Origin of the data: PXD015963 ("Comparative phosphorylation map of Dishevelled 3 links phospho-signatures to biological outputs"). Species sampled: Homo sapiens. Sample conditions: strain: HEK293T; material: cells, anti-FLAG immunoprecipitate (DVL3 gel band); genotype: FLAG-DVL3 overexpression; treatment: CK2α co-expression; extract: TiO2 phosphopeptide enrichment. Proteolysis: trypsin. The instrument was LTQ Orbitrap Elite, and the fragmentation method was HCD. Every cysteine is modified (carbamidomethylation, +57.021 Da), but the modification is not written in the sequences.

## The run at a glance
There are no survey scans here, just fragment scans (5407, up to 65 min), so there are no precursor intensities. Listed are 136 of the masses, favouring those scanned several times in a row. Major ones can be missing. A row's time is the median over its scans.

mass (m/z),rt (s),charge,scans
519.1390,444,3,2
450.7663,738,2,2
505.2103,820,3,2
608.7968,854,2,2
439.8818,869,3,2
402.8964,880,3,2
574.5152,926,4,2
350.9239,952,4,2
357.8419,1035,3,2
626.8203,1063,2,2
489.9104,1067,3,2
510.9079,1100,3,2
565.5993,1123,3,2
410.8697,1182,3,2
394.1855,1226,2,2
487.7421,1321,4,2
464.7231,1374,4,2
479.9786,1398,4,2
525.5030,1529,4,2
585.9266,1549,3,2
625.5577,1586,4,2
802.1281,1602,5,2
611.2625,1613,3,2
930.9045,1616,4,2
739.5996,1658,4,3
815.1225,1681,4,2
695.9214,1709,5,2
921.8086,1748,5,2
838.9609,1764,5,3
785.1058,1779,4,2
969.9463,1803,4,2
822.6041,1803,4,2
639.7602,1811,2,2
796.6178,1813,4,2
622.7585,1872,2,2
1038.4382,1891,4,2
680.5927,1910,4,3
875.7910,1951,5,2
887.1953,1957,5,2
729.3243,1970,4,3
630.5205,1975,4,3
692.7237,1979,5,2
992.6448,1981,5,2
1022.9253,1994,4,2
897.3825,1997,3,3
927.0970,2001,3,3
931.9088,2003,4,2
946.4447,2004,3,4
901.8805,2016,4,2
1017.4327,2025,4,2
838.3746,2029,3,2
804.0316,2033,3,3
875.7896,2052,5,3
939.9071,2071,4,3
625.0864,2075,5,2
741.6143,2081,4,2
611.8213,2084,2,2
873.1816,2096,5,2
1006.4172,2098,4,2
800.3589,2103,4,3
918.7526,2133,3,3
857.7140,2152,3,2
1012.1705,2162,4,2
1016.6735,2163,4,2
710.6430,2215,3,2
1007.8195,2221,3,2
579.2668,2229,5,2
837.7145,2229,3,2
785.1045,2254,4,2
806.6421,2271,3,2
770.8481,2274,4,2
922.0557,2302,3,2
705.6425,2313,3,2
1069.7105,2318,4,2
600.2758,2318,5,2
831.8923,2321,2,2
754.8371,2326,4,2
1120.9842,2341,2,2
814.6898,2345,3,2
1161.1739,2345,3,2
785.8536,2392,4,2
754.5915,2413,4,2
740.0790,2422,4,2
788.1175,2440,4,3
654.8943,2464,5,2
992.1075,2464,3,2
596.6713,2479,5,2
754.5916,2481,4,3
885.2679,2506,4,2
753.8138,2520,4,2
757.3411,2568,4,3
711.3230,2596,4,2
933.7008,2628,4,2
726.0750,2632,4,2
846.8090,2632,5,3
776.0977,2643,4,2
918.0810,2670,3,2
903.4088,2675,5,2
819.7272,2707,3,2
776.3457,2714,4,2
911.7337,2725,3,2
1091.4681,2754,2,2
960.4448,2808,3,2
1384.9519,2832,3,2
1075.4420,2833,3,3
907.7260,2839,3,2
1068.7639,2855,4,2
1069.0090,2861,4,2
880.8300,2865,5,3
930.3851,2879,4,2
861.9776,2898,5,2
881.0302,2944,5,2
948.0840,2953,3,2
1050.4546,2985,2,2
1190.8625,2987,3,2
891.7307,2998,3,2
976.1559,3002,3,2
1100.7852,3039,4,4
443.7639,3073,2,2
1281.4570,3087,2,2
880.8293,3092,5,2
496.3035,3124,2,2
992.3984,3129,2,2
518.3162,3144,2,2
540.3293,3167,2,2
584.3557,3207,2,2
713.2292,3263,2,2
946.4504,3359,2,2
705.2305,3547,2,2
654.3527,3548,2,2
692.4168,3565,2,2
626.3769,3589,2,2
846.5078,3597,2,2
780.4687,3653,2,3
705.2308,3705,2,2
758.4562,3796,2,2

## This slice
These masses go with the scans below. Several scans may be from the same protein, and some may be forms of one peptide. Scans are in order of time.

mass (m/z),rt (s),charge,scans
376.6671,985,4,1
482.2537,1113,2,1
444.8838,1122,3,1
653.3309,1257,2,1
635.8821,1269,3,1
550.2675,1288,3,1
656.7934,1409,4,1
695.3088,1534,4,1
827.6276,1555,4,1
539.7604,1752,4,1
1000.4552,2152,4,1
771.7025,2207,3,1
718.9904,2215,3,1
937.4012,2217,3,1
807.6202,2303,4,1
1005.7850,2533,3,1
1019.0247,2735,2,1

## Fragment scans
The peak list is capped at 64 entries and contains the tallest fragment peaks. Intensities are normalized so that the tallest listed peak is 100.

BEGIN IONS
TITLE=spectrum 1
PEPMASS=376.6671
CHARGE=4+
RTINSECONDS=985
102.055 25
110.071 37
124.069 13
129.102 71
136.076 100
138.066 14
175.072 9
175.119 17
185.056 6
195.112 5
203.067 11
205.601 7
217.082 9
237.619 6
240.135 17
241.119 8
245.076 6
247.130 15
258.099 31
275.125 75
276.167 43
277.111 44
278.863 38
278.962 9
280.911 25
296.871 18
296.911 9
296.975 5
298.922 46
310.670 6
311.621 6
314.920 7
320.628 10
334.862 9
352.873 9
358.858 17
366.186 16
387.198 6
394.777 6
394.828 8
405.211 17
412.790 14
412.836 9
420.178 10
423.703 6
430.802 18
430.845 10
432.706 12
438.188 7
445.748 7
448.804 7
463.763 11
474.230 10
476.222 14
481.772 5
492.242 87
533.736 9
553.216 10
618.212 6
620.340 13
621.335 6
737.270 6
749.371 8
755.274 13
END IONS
ID: HHYDSDEKSETR (prob. 99%)
Assigned peaks:
m/z 175.119: y1
m/z 276.167: y2
m/z 405.211: y3
m/z 492.242: y4
m/z 620.340: y5
m/z 310.670: y5^2
m/z 749.371: y6
m/z 432.706: y7^2
m/z 476.222: y8^2
m/z 533.736: y9^2
m/z 275.125: b2
m/z 138.066: b2^2
m/z 438.188: b3
m/z 553.216: b4
m/z 277.111: b4^2
m/z 320.628: b5^2
m/z 755.274: b6
m/z 387.198: y3-H2O
m/z 474.230: y4-H2O
m/z 237.619: y4-H2O^2
m/z 366.186: y6-H2O^2
m/z 423.703: y7-H2O^2
m/z 420.178: b3-H2O
m/z 311.621: b5-H2O^2
m/z 737.270: b6-H2O
m/z 247.130: a2
m/z 175.072: int(DS-CO)
m/z 185.056: int(DS-H2O)
m/z 203.067: int(DS)
m/z 217.082: int(SE)
m/z 245.076: int(DE)
m/z 102.055: Imm-E
m/z 110.071: Imm-H
m/z 136.076: Imm-Y

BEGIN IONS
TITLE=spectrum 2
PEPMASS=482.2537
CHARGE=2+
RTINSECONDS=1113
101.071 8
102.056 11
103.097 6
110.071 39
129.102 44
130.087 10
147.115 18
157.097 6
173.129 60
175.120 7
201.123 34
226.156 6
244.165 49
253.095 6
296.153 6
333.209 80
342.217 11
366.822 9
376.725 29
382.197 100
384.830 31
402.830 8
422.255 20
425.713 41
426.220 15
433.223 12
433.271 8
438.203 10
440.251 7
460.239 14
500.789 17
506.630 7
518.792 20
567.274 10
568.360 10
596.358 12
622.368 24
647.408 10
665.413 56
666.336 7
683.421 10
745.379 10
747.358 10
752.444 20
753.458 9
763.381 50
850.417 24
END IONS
ID: LSPVRS[Phospho]PK (prob. 99%)
Assigned peaks:
m/z 147.115: y1
m/z 244.165: y2
m/z 567.274: y4
m/z 666.336: y5
m/z 763.381: y6
m/z 382.197: y6^2
m/z 850.417: y7
m/z 425.713: y7^2
m/z 201.123: b2
m/z 129.102: y1-H2O
m/z 130.087: y1-NH3
m/z 226.156: y2-H2O
m/z 568.360: y5-H3PO4
m/z 665.413: y6-H3PO4
m/z 745.379: y6-H2O
m/z 333.209: y6-H3PO4^2
m/z 752.444: y7-H3PO4
m/z 376.725: y7-H3PO4^2
m/z 622.368: b6-H3PO4
m/z 173.129: a2
m/z 433.271: p-H3PO4^2

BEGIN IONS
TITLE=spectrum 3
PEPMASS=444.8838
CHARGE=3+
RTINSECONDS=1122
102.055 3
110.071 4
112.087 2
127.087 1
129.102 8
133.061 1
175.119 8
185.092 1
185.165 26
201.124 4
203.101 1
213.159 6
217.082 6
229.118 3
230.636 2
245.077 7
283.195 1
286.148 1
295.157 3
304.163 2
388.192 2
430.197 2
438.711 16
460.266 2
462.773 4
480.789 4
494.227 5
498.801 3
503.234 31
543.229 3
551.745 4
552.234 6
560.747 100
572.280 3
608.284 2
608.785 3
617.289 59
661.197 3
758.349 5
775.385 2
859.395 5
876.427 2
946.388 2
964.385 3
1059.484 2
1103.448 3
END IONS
ID: VLDETGEERER (prob. 99%)
Assigned peaks:
m/z 175.119: y1
m/z 304.163: y2
m/z 460.266: y3
m/z 230.636: y3^2
m/z 295.157: y4^2
m/z 388.192: y6^2
m/z 876.427: y7
m/z 438.711: y7^2
m/z 503.234: y8^2
m/z 560.747: y9^2
m/z 617.289: y10^2
m/z 213.159: b2
m/z 286.148: y2-H2O
m/z 572.280: y4-NH3
m/z 758.349: y6-NH3
m/z 859.395: y7-NH3
m/z 430.197: y7-NH3^2
m/z 494.227: y8-H2O^2
m/z 1103.448: y9-NH3
m/z 551.745: y9-H2O^2
m/z 552.234: y9-NH3^2
m/z 608.284: y10-H2O^2
m/z 608.785: y10-NH3^2
m/z 185.165: a2
m/z 201.124: int(LD-CO)
m/z 217.082: int(DE-CO)
m/z 229.118: int(LD)
m/z 245.077: int(DE)
m/z 102.055: Imm-E
m/z 112.087: Imm-R-NH3

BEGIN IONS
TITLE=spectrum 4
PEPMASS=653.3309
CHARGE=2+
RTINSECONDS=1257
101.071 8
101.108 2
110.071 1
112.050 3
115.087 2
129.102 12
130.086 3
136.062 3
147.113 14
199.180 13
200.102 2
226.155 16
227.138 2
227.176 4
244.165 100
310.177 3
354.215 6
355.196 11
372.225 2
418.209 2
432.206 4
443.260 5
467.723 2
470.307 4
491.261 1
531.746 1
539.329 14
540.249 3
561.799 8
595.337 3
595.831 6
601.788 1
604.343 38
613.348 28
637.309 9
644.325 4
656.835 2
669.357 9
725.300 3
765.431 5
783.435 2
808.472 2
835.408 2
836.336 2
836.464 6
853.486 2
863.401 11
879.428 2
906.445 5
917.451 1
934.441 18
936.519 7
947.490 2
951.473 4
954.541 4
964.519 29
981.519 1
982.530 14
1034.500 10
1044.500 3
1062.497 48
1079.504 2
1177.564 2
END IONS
ID: LLSRS[Phospho]PEAQPK (prob. 98%)
Assigned peaks:
m/z 147.113: y1
m/z 244.165: y2
m/z 372.225: y3
m/z 443.260: y4
m/z 669.357: y6
m/z 540.249: y9^2
m/z 227.176: b2
m/z 470.307: b4
m/z 637.309: b5
m/z 863.401: b7
m/z 432.206: b7^2
m/z 934.441: b8
m/z 467.723: b8^2
m/z 1062.497: b9
m/z 129.102: y1-H2O
m/z 130.086: y1-NH3
m/z 226.155: y2-H2O
m/z 227.138: y2-NH3
m/z 354.215: y3-H2O
m/z 355.196: y3-NH3
m/z 981.519: y9-H3PO4
m/z 491.261: y9-H3PO4^2
m/z 539.329: b5-H3PO4
m/z 765.431: b7-H3PO4
m/z 836.464: b8-H3PO4
m/z 964.519: b9-H3PO4
m/z 199.180: a2
m/z 835.408: a7
m/z 906.445: a8
m/z 1034.500: a9
m/z 604.343: p-H3PO4^2
m/z 644.325: p-H2O^2
m/z 200.102: int(AQ)
m/z 101.071: Imm-Q
m/z 101.108: Imm-K

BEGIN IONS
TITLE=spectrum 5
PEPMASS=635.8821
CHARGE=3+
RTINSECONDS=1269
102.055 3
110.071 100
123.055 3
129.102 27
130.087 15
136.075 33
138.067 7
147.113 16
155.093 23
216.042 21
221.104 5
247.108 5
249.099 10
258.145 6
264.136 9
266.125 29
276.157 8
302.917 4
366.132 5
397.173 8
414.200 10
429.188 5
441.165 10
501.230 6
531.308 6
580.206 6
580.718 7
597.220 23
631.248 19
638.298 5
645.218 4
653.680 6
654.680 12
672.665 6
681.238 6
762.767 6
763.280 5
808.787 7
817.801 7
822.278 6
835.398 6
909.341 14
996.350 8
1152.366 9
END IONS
ID: HQYSDYDY[Phospho]HS[Phospho]SSEK (prob. 45%); or HQYSDYDY[Phospho]HSS[Phospho]SEK (prob. 25%); or HQYSDYDY[Phospho]HSSS[Phospho]EK (prob. 20%)
The fragments leave the site open.
Assigned peaks, taking the likeliest candidate:
m/z 147.113: y1
m/z 276.157: y2
m/z 266.125: b2
m/z 429.188: b3
m/z 631.248: b5
m/z 909.341: b7
m/z 1152.366: b8
m/z 645.218: b9^2
m/z 129.102: y1-H2O
m/z 130.087: y1-NH3
m/z 258.145: y2-H2O
m/z 249.099: b2-NH3
m/z 366.132: int(YSD)
m/z 102.055: Imm-E
m/z 110.071: Imm-H
m/z 136.075: Imm-Y
m/z 216.042: Imm-Y(ph)

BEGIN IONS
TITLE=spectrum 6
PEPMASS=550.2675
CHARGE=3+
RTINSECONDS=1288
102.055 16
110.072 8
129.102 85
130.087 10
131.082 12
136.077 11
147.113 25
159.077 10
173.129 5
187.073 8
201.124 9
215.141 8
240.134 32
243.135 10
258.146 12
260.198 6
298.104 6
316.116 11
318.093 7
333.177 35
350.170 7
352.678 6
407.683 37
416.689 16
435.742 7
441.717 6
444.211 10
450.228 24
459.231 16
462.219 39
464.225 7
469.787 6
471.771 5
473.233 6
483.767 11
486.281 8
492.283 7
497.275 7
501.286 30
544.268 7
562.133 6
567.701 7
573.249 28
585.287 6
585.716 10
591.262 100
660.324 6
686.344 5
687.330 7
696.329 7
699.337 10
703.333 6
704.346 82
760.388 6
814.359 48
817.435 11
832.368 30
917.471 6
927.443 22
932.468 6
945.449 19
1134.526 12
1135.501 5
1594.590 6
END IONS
ID: EKEKSDDILEEGEK (prob. 99%)
Assigned peaks:
m/z 147.113: y1
m/z 333.177: y3
m/z 462.219: y4
m/z 591.262: y5
m/z 704.346: y6
m/z 352.678: y6^2
m/z 817.435: y7
m/z 932.468: y8
m/z 1134.526: y10
m/z 696.329: y12^2
m/z 760.388: y13^2
m/z 258.146: b2
m/z 832.368: b7
m/z 416.689: b7^2
m/z 945.449: b8
m/z 473.233: b8^2
m/z 687.330: b12^2
m/z 129.102: y1-H2O
m/z 130.087: y1-NH3
m/z 444.211: y4-H2O
m/z 573.249: y5-H2O
m/z 686.344: y6-H2O
m/z 240.134: b2-H2O
m/z 497.275: b4-H2O
m/z 585.287: b5-NH3
m/z 699.337: b6-H2O
m/z 350.170: b6-H2O^2
m/z 814.359: b7-H2O
m/z 407.683: b7-H2O^2
m/z 927.443: b8-H2O
m/z 464.225: b8-H2O^2
m/z 102.055: a1
m/z 544.268: p-H2O^3
m/z 159.077: int(EG-CO)
m/z 187.073: int(EG)
m/z 215.141: int(LE-CO)
m/z 243.135: int(LE)
m/z 298.104: int(EEG-H2O)
m/z 316.116: int(EEG)
m/z 318.093: int(SDD)

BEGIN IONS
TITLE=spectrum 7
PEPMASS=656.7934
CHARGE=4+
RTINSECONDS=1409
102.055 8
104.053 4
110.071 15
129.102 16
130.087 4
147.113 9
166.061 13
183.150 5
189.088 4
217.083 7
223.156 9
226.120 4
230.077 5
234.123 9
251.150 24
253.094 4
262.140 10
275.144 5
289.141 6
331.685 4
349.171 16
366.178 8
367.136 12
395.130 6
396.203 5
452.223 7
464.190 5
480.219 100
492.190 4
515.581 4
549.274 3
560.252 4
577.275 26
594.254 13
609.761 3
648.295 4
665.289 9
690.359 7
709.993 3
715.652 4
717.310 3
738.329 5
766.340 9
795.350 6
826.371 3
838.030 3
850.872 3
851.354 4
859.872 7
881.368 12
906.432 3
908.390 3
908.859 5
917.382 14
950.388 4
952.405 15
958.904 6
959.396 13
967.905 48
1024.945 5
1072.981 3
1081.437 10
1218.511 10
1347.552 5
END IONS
ID: LHDNPLTDENKEHEADTANMSDK (prob. 99%)
Assigned peaks:
m/z 147.113: y1
m/z 262.140: y2
m/z 349.171: y3
m/z 594.254: y5
m/z 665.289: y6
m/z 766.340: y7
m/z 881.368: y8
m/z 952.405: y9
m/z 1081.437: y10
m/z 1218.511: y11
m/z 609.761: y11^2
m/z 1347.552: y12
m/z 738.329: y13^2
m/z 795.350: y14^2
m/z 859.872: y15^2
m/z 917.382: y16^2
m/z 967.905: y17^2
m/z 251.150: b2
m/z 366.178: b3
m/z 480.219: b4
m/z 577.275: b5
m/z 289.141: b5^2
m/z 690.359: b6
m/z 396.203: b7^2
m/z 906.432: b8
m/z 1072.981: b19^2
m/z 715.652: b19^3
m/z 129.102: y1-H2O
m/z 130.087: y1-NH3
m/z 850.872: y15-H2O^2
m/z 851.354: y15-NH3^2
m/z 908.859: y16-NH3^2
m/z 958.904: y17-H2O^2
m/z 959.396: y17-NH3^2
m/z 560.252: b5-NH3
m/z 223.156: a2
m/z 452.223: a4
m/z 189.088: int(TD-CO)
m/z 217.083: int(TD)
m/z 230.077: int(DN)
m/z 253.094: int(HD)
m/z 367.136: int(HDN)
m/z 464.190: int(HDNP)
m/z 102.055: Imm-E
m/z 104.053: Imm-M
m/z 110.071: Imm-H

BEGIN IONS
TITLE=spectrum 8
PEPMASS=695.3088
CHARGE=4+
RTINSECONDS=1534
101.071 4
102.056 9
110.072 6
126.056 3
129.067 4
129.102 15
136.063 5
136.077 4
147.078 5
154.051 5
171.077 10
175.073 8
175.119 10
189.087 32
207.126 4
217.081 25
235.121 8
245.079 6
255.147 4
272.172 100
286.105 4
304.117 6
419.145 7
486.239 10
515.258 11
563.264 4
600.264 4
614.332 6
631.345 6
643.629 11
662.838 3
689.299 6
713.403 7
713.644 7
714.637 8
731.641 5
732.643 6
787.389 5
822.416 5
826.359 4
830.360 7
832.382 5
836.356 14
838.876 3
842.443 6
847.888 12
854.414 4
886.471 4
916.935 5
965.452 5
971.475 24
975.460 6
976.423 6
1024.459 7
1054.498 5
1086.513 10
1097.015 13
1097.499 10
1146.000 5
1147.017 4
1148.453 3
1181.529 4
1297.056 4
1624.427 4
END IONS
ID: SESGTDLREHSPSES[Phospho]EKEVVGADPR (prob. 35%); or SESGTDLREHSPS[Phospho]ESEKEVVGADPR (prob. 25%); or SESGTDLREHS[Phospho]PSESEKEVVGADPR (prob. 25%)
The fragments leave the site open.
Assigned peaks, taking the likeliest candidate:
m/z 175.119: y1
m/z 272.172: y2
m/z 515.258: y5
m/z 614.332: y6
m/z 713.403: y7
m/z 842.443: y8
m/z 217.081: b2
m/z 304.117: b3
m/z 600.264: b11^2
m/z 836.356: b23^3
m/z 255.147: y2-NH3
m/z 689.299: y12-H2O^2
m/z 286.105: b3-H2O
m/z 1181.529: b11-H2O
m/z 189.087: a2
m/z 101.071: int(GA-CO)
m/z 129.067: int(GA)
m/z 102.056: Imm-E
m/z 110.072: Imm-H

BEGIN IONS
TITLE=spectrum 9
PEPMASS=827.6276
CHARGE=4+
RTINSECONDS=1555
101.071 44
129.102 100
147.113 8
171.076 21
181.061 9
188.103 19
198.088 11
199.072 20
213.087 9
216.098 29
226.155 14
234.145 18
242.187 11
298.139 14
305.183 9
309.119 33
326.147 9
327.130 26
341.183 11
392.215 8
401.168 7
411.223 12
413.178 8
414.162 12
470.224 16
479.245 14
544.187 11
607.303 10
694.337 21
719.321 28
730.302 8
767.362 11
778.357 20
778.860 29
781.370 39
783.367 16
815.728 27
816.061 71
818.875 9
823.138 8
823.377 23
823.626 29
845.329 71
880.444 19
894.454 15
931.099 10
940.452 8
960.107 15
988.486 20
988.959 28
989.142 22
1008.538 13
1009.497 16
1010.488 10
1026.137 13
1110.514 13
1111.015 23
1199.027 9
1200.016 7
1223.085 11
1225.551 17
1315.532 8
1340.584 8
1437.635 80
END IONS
ID: QSQSSTEDPKDEPAELKPDSEDLSSQSSASK (prob. 99%)
Assigned peaks:
m/z 147.113: y1
m/z 234.145: y2
m/z 305.183: y3
m/z 392.215: y4
m/z 479.245: y5
m/z 607.303: y6
m/z 694.337: y7
m/z 781.370: y8
m/z 894.454: y9
m/z 1225.551: y12
m/z 1340.584: y13
m/z 1437.635: y14
m/z 719.321: y14^2
m/z 783.367: y15^2
m/z 988.486: y19^2
m/z 1110.514: y21^2
m/z 1223.085: y23^2
m/z 815.728: y23^3
m/z 216.098: b2
m/z 129.102: y1-H2O
m/z 198.088: b2-H2O
m/z 199.072: b2-NH3
m/z 326.147: b3-H2O
m/z 327.130: b3-NH3
m/z 413.178: b4-H2O
m/z 414.162: b4-NH3
m/z 730.302: b7-H2O
m/z 845.329: b8-H2O
m/z 1315.532: b12-NH3
m/z 1199.027: b22-NH3^2
m/z 101.071: a1
m/z 188.103: a2
m/z 823.377: p-NH3^4
m/z 213.087: int(DP)
m/z 226.155: int(PK)
m/z 242.187: int(LK)
m/z 298.139: int(EPA)
m/z 341.183: int(DPK)
m/z 411.223: int(PAEL)
m/z 470.224: int(EDPK)
m/z 544.187: int(PDSED)
m/z 816.061: y23^3 M+1
m/z 823.626: p-NH3^4 M+1
m/z 1111.015: y21^2 M+1

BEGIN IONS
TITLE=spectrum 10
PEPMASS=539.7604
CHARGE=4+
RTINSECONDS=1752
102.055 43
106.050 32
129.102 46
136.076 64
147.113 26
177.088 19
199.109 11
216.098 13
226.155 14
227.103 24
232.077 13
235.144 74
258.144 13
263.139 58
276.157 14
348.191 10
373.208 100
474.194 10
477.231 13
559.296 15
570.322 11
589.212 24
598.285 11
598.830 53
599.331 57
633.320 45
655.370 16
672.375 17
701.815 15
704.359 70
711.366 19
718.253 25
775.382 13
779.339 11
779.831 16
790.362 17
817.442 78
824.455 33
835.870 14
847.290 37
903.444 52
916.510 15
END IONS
ID: KDDDDEEIGGPKEELIPEK (prob. 99%)
Assigned peaks:
m/z 147.113: y1
m/z 276.157: y2
m/z 373.208: y3
m/z 570.322: y10^2
m/z 598.830: y11^2
m/z 655.370: y12^2
m/z 589.212: b5
m/z 718.253: b6
m/z 847.290: b7
m/z 779.339: b14^2
m/z 835.870: b15^2
m/z 129.102: y1-H2O
m/z 258.144: y2-H2O
m/z 711.366: y13-NH3^2
m/z 227.103: b2-NH3
m/z 102.055: Imm-E
m/z 599.331: y11^2 M+1

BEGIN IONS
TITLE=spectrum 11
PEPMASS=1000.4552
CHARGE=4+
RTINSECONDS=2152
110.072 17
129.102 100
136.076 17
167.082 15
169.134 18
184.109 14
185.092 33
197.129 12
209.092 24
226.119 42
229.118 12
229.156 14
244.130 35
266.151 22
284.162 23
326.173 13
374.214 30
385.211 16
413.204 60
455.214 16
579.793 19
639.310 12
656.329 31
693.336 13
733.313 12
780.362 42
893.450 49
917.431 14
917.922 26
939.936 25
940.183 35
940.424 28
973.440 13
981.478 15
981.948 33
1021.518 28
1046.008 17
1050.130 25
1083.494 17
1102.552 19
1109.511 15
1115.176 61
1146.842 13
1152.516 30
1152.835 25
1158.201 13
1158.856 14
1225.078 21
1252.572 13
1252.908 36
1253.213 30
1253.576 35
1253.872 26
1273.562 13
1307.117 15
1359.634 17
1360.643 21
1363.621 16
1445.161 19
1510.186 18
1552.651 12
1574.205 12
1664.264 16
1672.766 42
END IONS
ID: DKPSVEPVEEYDYEDLKESSNSVSNHQLSGFDQAR (prob. 99%)
Assigned peaks:
m/z 374.214: y3
m/z 693.336: y6
m/z 780.362: y7
m/z 893.450: y8
m/z 1021.518: y9
m/z 579.793: y10^2
m/z 1359.634: y12
m/z 917.431: y17^2
m/z 981.948: y18^2
m/z 1046.008: y19^2
m/z 1102.552: y20^2
m/z 1363.621: y24^2
m/z 1445.161: y25^2
m/z 1574.205: y27^2
m/z 1115.176: y29^3
m/z 1158.201: y30^3
m/z 1252.572: y33^3
m/z 244.130: b2
m/z 656.329: b6
m/z 981.478: b9
m/z 1083.494: b18^2
m/z 973.440: y18-NH3^2
m/z 226.119: b2-H2O
m/z 639.310: b6-NH3
m/z 266.151: int(PSV-H2O)
m/z 284.162: int(PSV)
m/z 326.173: int(VEP)
m/z 413.204: int(PSVE)
m/z 455.214: int(EPVE)
m/z 110.072: Imm-H
m/z 136.076: Imm-Y
m/z 1252.908: y33^3 M+1
m/z 1360.643: y12 M+1

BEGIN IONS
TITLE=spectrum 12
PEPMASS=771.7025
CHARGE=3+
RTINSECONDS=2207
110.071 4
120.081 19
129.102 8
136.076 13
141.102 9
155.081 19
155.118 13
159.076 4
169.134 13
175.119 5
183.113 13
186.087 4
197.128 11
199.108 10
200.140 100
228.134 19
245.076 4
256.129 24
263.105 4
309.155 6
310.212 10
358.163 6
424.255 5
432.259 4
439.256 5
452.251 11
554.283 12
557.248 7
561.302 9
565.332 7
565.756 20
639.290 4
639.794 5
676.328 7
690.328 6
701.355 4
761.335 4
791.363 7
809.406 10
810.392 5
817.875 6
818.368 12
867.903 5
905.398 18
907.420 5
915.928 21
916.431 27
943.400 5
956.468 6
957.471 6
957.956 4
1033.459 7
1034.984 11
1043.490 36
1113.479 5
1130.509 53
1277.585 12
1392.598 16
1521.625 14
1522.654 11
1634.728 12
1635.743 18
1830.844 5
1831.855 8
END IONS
ID: NIPGTPVLEDFPQNDDEKER (prob. 99%)
Assigned peaks:
m/z 175.119: y1
m/z 432.259: y3
m/z 561.302: y4
m/z 676.328: y5
m/z 791.363: y6
m/z 905.398: y7
m/z 1033.459: y8
m/z 1130.509: y9
m/z 565.756: y9^2
m/z 1277.585: y10
m/z 639.290: y10^2
m/z 1392.598: y11
m/z 1521.625: y12
m/z 761.335: y12^2
m/z 1634.728: y13
m/z 817.875: y13^2
m/z 1830.844: y15
m/z 915.928: y15^2
m/z 1043.490: y18^2
m/z 228.134: b2
m/z 1113.479: y9-NH3
m/z 557.248: y9-NH3^2
m/z 907.420: y15-NH3^2
m/z 957.956: y16-NH3^2
m/z 1034.984: y18-NH3^2
m/z 200.140: a2
m/z 155.081: int(PG)
m/z 159.076: int(GT)
m/z 169.134: int(PV-CO)
m/z 197.128: int(PV)
m/z 199.108: int(TP)
m/z 245.076: int(ED)
m/z 256.129: int(PGT)
m/z 263.105: int(DF)
m/z 310.212: int(PVL)
m/z 358.163: int(LED)
m/z 439.256: int(PVLE)
m/z 452.251: int(PGTPV)
m/z 554.283: int(PVLED)
m/z 565.332: int(PGTPVL)
m/z 701.355: int(PVLEDF)
m/z 120.081: Imm-F
m/z 639.794: y10^2 M+1
m/z 916.431: y15^2 M+1
m/z 1635.743: y13 M+1
m/z 1831.855: y15 M+1

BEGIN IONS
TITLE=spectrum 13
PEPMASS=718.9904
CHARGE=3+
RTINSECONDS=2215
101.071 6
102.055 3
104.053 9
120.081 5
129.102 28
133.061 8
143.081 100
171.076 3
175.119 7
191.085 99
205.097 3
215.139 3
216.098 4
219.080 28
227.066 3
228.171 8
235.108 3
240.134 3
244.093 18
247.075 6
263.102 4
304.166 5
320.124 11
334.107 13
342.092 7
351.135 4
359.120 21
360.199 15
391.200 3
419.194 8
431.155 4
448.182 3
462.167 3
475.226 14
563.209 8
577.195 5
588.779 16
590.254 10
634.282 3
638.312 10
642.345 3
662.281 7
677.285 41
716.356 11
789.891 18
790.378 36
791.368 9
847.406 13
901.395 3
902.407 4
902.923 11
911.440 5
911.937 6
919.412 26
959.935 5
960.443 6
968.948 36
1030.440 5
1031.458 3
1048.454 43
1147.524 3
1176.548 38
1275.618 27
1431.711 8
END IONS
ID: SMDQDFGVVKEEISDDNAR (prob. 99%)
Assigned peaks:
m/z 175.119: y1
m/z 360.199: y3
m/z 475.226: y4
m/z 590.254: y5
m/z 677.285: y6
m/z 919.412: y8
m/z 1048.454: y9
m/z 1176.548: y10
m/z 588.779: y10^2
m/z 1275.618: y11
m/z 638.312: y11^2
m/z 1431.711: y13
m/z 716.356: y13^2
m/z 789.891: y14^2
m/z 847.406: y15^2
m/z 911.440: y16^2
m/z 968.948: y17^2
m/z 219.080: b2
m/z 334.107: b3
m/z 462.167: b4
m/z 577.195: b5
m/z 901.395: y8-H2O
m/z 1030.440: y9-H2O
m/z 902.923: y16-NH3^2
m/z 959.935: y17-H2O^2
m/z 960.443: y17-NH3^2
m/z 191.085: a2
m/z 205.097: int(FG)
m/z 216.098: int(DQ-CO)
m/z 228.171: int(VK)
m/z 235.108: int(DF-CO)
m/z 244.093: int(DQ)
m/z 247.075: int(MD)
m/z 263.102: int(DF)
m/z 304.166: int(FGV)
m/z 320.124: int(DFG)
m/z 359.120: int(DQD)
m/z 419.194: int(DFGV)
m/z 448.182: int(QDFG)
m/z 101.071: Imm-Q
m/z 102.055: Imm-E
m/z 104.053: Imm-M
m/z 120.081: Imm-F
m/z 911.937: y16^2 M+1

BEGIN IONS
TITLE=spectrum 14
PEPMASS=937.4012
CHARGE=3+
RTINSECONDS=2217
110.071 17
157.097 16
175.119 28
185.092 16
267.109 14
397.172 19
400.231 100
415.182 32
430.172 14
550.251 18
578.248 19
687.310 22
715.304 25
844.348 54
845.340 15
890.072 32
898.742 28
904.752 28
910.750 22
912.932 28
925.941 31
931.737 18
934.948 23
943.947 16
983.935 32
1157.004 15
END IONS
ID: SPTEYHEPVYANPFY[Phospho]RPTT[Phospho]PQR (prob. 35%); or SPTEYHEPVY[Phospho]ANPFYRPTT[Phospho]PQR (prob. 30%); or SPTEYHEPVYANPFYRPT[Phospho]T[Phospho]PQR (prob. 15%)
The fragments leave the site open.
Assigned peaks, taking the likeliest candidate:
m/z 175.119: y1
m/z 400.231: y3
m/z 983.935: y15^2
m/z 185.092: b2
m/z 415.182: b4
m/z 578.248: b5
m/z 715.304: b6
m/z 844.348: b7
m/z 934.948: y15-H3PO4^2
m/z 397.172: b4-H2O
m/z 1157.004: b19-H3PO4^2
m/z 157.097: a2
m/z 550.251: a5
m/z 687.310: a6
m/z 904.752: p-H3PO4^3
m/z 931.737: p-NH3^3
m/z 267.109: int(HE)
m/z 430.172: int(EYH)
m/z 110.071: Imm-H

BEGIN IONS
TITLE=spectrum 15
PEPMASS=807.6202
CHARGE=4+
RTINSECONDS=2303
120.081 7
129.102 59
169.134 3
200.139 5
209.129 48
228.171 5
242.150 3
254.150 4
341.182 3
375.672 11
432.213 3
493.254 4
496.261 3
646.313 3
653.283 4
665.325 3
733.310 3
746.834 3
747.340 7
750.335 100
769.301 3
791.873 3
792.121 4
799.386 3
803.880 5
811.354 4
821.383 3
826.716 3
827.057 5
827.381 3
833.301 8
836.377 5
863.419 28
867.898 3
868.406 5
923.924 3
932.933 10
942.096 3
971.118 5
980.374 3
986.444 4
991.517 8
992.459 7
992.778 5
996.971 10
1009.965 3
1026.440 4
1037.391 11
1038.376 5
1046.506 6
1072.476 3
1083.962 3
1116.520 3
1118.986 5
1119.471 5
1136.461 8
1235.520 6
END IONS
ID: none found

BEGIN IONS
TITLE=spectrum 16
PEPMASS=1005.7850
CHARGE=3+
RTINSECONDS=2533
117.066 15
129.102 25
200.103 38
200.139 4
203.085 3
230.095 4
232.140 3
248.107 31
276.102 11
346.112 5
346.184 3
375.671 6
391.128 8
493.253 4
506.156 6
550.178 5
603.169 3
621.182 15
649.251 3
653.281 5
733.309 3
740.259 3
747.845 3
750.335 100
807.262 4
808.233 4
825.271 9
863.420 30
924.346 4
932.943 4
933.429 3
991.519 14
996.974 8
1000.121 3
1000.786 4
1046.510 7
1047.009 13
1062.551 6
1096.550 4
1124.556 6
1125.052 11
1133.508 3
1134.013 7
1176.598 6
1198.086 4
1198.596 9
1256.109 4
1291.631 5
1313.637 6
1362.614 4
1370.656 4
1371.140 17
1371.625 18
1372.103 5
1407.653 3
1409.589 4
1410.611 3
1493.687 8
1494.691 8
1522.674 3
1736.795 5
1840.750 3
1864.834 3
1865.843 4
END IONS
ID: SM[Oxidation]DQDFGVVKEEISDDNARLPCFNGR (prob. 90%)
Assigned peaks:
m/z 232.140: y2
m/z 346.184: y3
m/z 493.253: y4
m/z 653.281: y5
m/z 750.335: y6
m/z 375.671: y6^2
m/z 863.420: y7
m/z 740.259: b6
m/z 1494.691: b13
m/z 747.845: b13^2
m/z 1133.508: b20^2
m/z 733.309: y6-NH3
m/z 1000.121: p-NH3^3
m/z 391.128: int(M[Oxidation]DQ)
m/z 506.156: int(M[Oxidation]DQD)
m/z 1134.013: b20^2 M+1

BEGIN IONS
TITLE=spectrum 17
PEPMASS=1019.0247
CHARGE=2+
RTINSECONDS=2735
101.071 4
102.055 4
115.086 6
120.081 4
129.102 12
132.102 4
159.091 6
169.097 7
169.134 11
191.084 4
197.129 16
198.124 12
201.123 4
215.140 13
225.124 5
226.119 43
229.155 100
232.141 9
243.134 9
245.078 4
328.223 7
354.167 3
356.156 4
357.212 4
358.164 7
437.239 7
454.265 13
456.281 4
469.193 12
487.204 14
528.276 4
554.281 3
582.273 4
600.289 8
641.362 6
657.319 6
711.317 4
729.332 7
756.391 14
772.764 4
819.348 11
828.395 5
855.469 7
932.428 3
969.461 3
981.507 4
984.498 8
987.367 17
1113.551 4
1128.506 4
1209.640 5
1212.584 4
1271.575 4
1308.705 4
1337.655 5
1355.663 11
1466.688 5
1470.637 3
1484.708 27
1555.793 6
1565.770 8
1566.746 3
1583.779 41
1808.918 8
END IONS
ID: ELEDLEVDGQKVEVPQPL (prob. 99%)
Assigned peaks:
m/z 132.102: y1
m/z 229.155: y2
m/z 357.212: y3
m/z 454.265: y4
m/z 1209.640: y11
m/z 1308.705: y12
m/z 243.134: b2
m/z 487.204: b4
m/z 600.289: b5
m/z 729.332: b6
m/z 828.395: b7
m/z 1128.506: b10
m/z 1355.663: b12
m/z 1484.708: b13
m/z 1583.779: b14
m/z 1808.918: b16
m/z 437.239: y4-NH3
m/z 225.124: b2-H2O
m/z 354.167: b3-H2O
m/z 469.193: b4-H2O
m/z 582.273: b5-H2O
m/z 711.317: b6-H2O
m/z 1337.655: b12-H2O
m/z 1466.688: b13-H2O
m/z 1565.770: b14-H2O
m/z 1566.746: b14-NH3
m/z 102.055: a1
m/z 215.140: a2
m/z 1555.793: a14
m/z 169.134: int(VP-CO)
m/z 197.129: int(VP)
m/z 198.124: int(PQ-CO)
m/z 226.119: int(PQ)
m/z 245.078: int(ED)
m/z 456.281: int(KVEV)
m/z 101.071: Imm-Q

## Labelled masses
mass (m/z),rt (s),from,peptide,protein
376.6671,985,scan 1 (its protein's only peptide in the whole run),HHYDSDEKSETR,DDX50 (rests on one peptide)
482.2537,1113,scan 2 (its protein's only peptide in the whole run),LSPVRS[Phospho]PK,RB1 (rests on one peptide)
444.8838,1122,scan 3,VLDETGEERER,HBS1L
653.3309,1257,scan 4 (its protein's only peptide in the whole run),LLSRS[Phospho]PEAQPK,ADAR (rests on one peptide)
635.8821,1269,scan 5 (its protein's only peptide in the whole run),HQYSDYDY[Phospho]HS[Phospho]SSEK (site uncertain),TJP2 (rests on one peptide)
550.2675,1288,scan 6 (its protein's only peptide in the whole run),EKEKSDDILEEGEK,TRMT1L (rests on one peptide)
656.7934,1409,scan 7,LHDNPLTDENKEHEADTANMSDK,NAA15
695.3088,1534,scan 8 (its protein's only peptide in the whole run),SESGTDLREHSPSES[Phospho]EKEVVGADPR (site uncertain),NFX1 (rests on one peptide)
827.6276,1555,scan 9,QSQSSTEDPKDEPAELKPDSEDLSSQSSASK,RNF20
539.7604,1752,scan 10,KDDDDEEIGGPKEELIPEK,NAA15
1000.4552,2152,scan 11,DKPSVEPVEEYDYEDLKESSNSVSNHQLSGFDQAR,HBS1L
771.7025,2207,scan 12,NIPGTPVLEDFPQNDDEKER,NCAPH
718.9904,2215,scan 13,SMDQDFGVVKEEISDDNAR,DVL2
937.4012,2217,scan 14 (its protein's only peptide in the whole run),SPTEYHEPVYANPFY[Phospho]RPTT[Phospho]PQR (only a guess),"PALMD, if the peptide is right (rests on one peptide)"
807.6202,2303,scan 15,no label,-
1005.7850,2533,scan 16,SM[Oxidation]DQDFGVVKEEISDDNARLPCFNGR,DVL2
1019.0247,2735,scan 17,ELEDLEVDGQKVEVPQPL,NSUN2

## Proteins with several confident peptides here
- Scans 3 and 11: 2 peptides of HBS1-like protein (HBS1L, Q9Y450). These scans cover residues 46-80 and 312-322 of its 684 residues.
- Scans 7 and 10: 2 peptides of N-alpha-acetyltransferase 15, NatA auxiliary subunit (NAA15, Q9BXJ9). These scans cover residues 568-590 and 628-646 of its 866 residues.
- Scans 13 and 16: 2 peptides of Segment polarity protein dishevelled homolog DVL-2 (DVL2, O14641). These scans cover residues 59-84 of its 736 residues.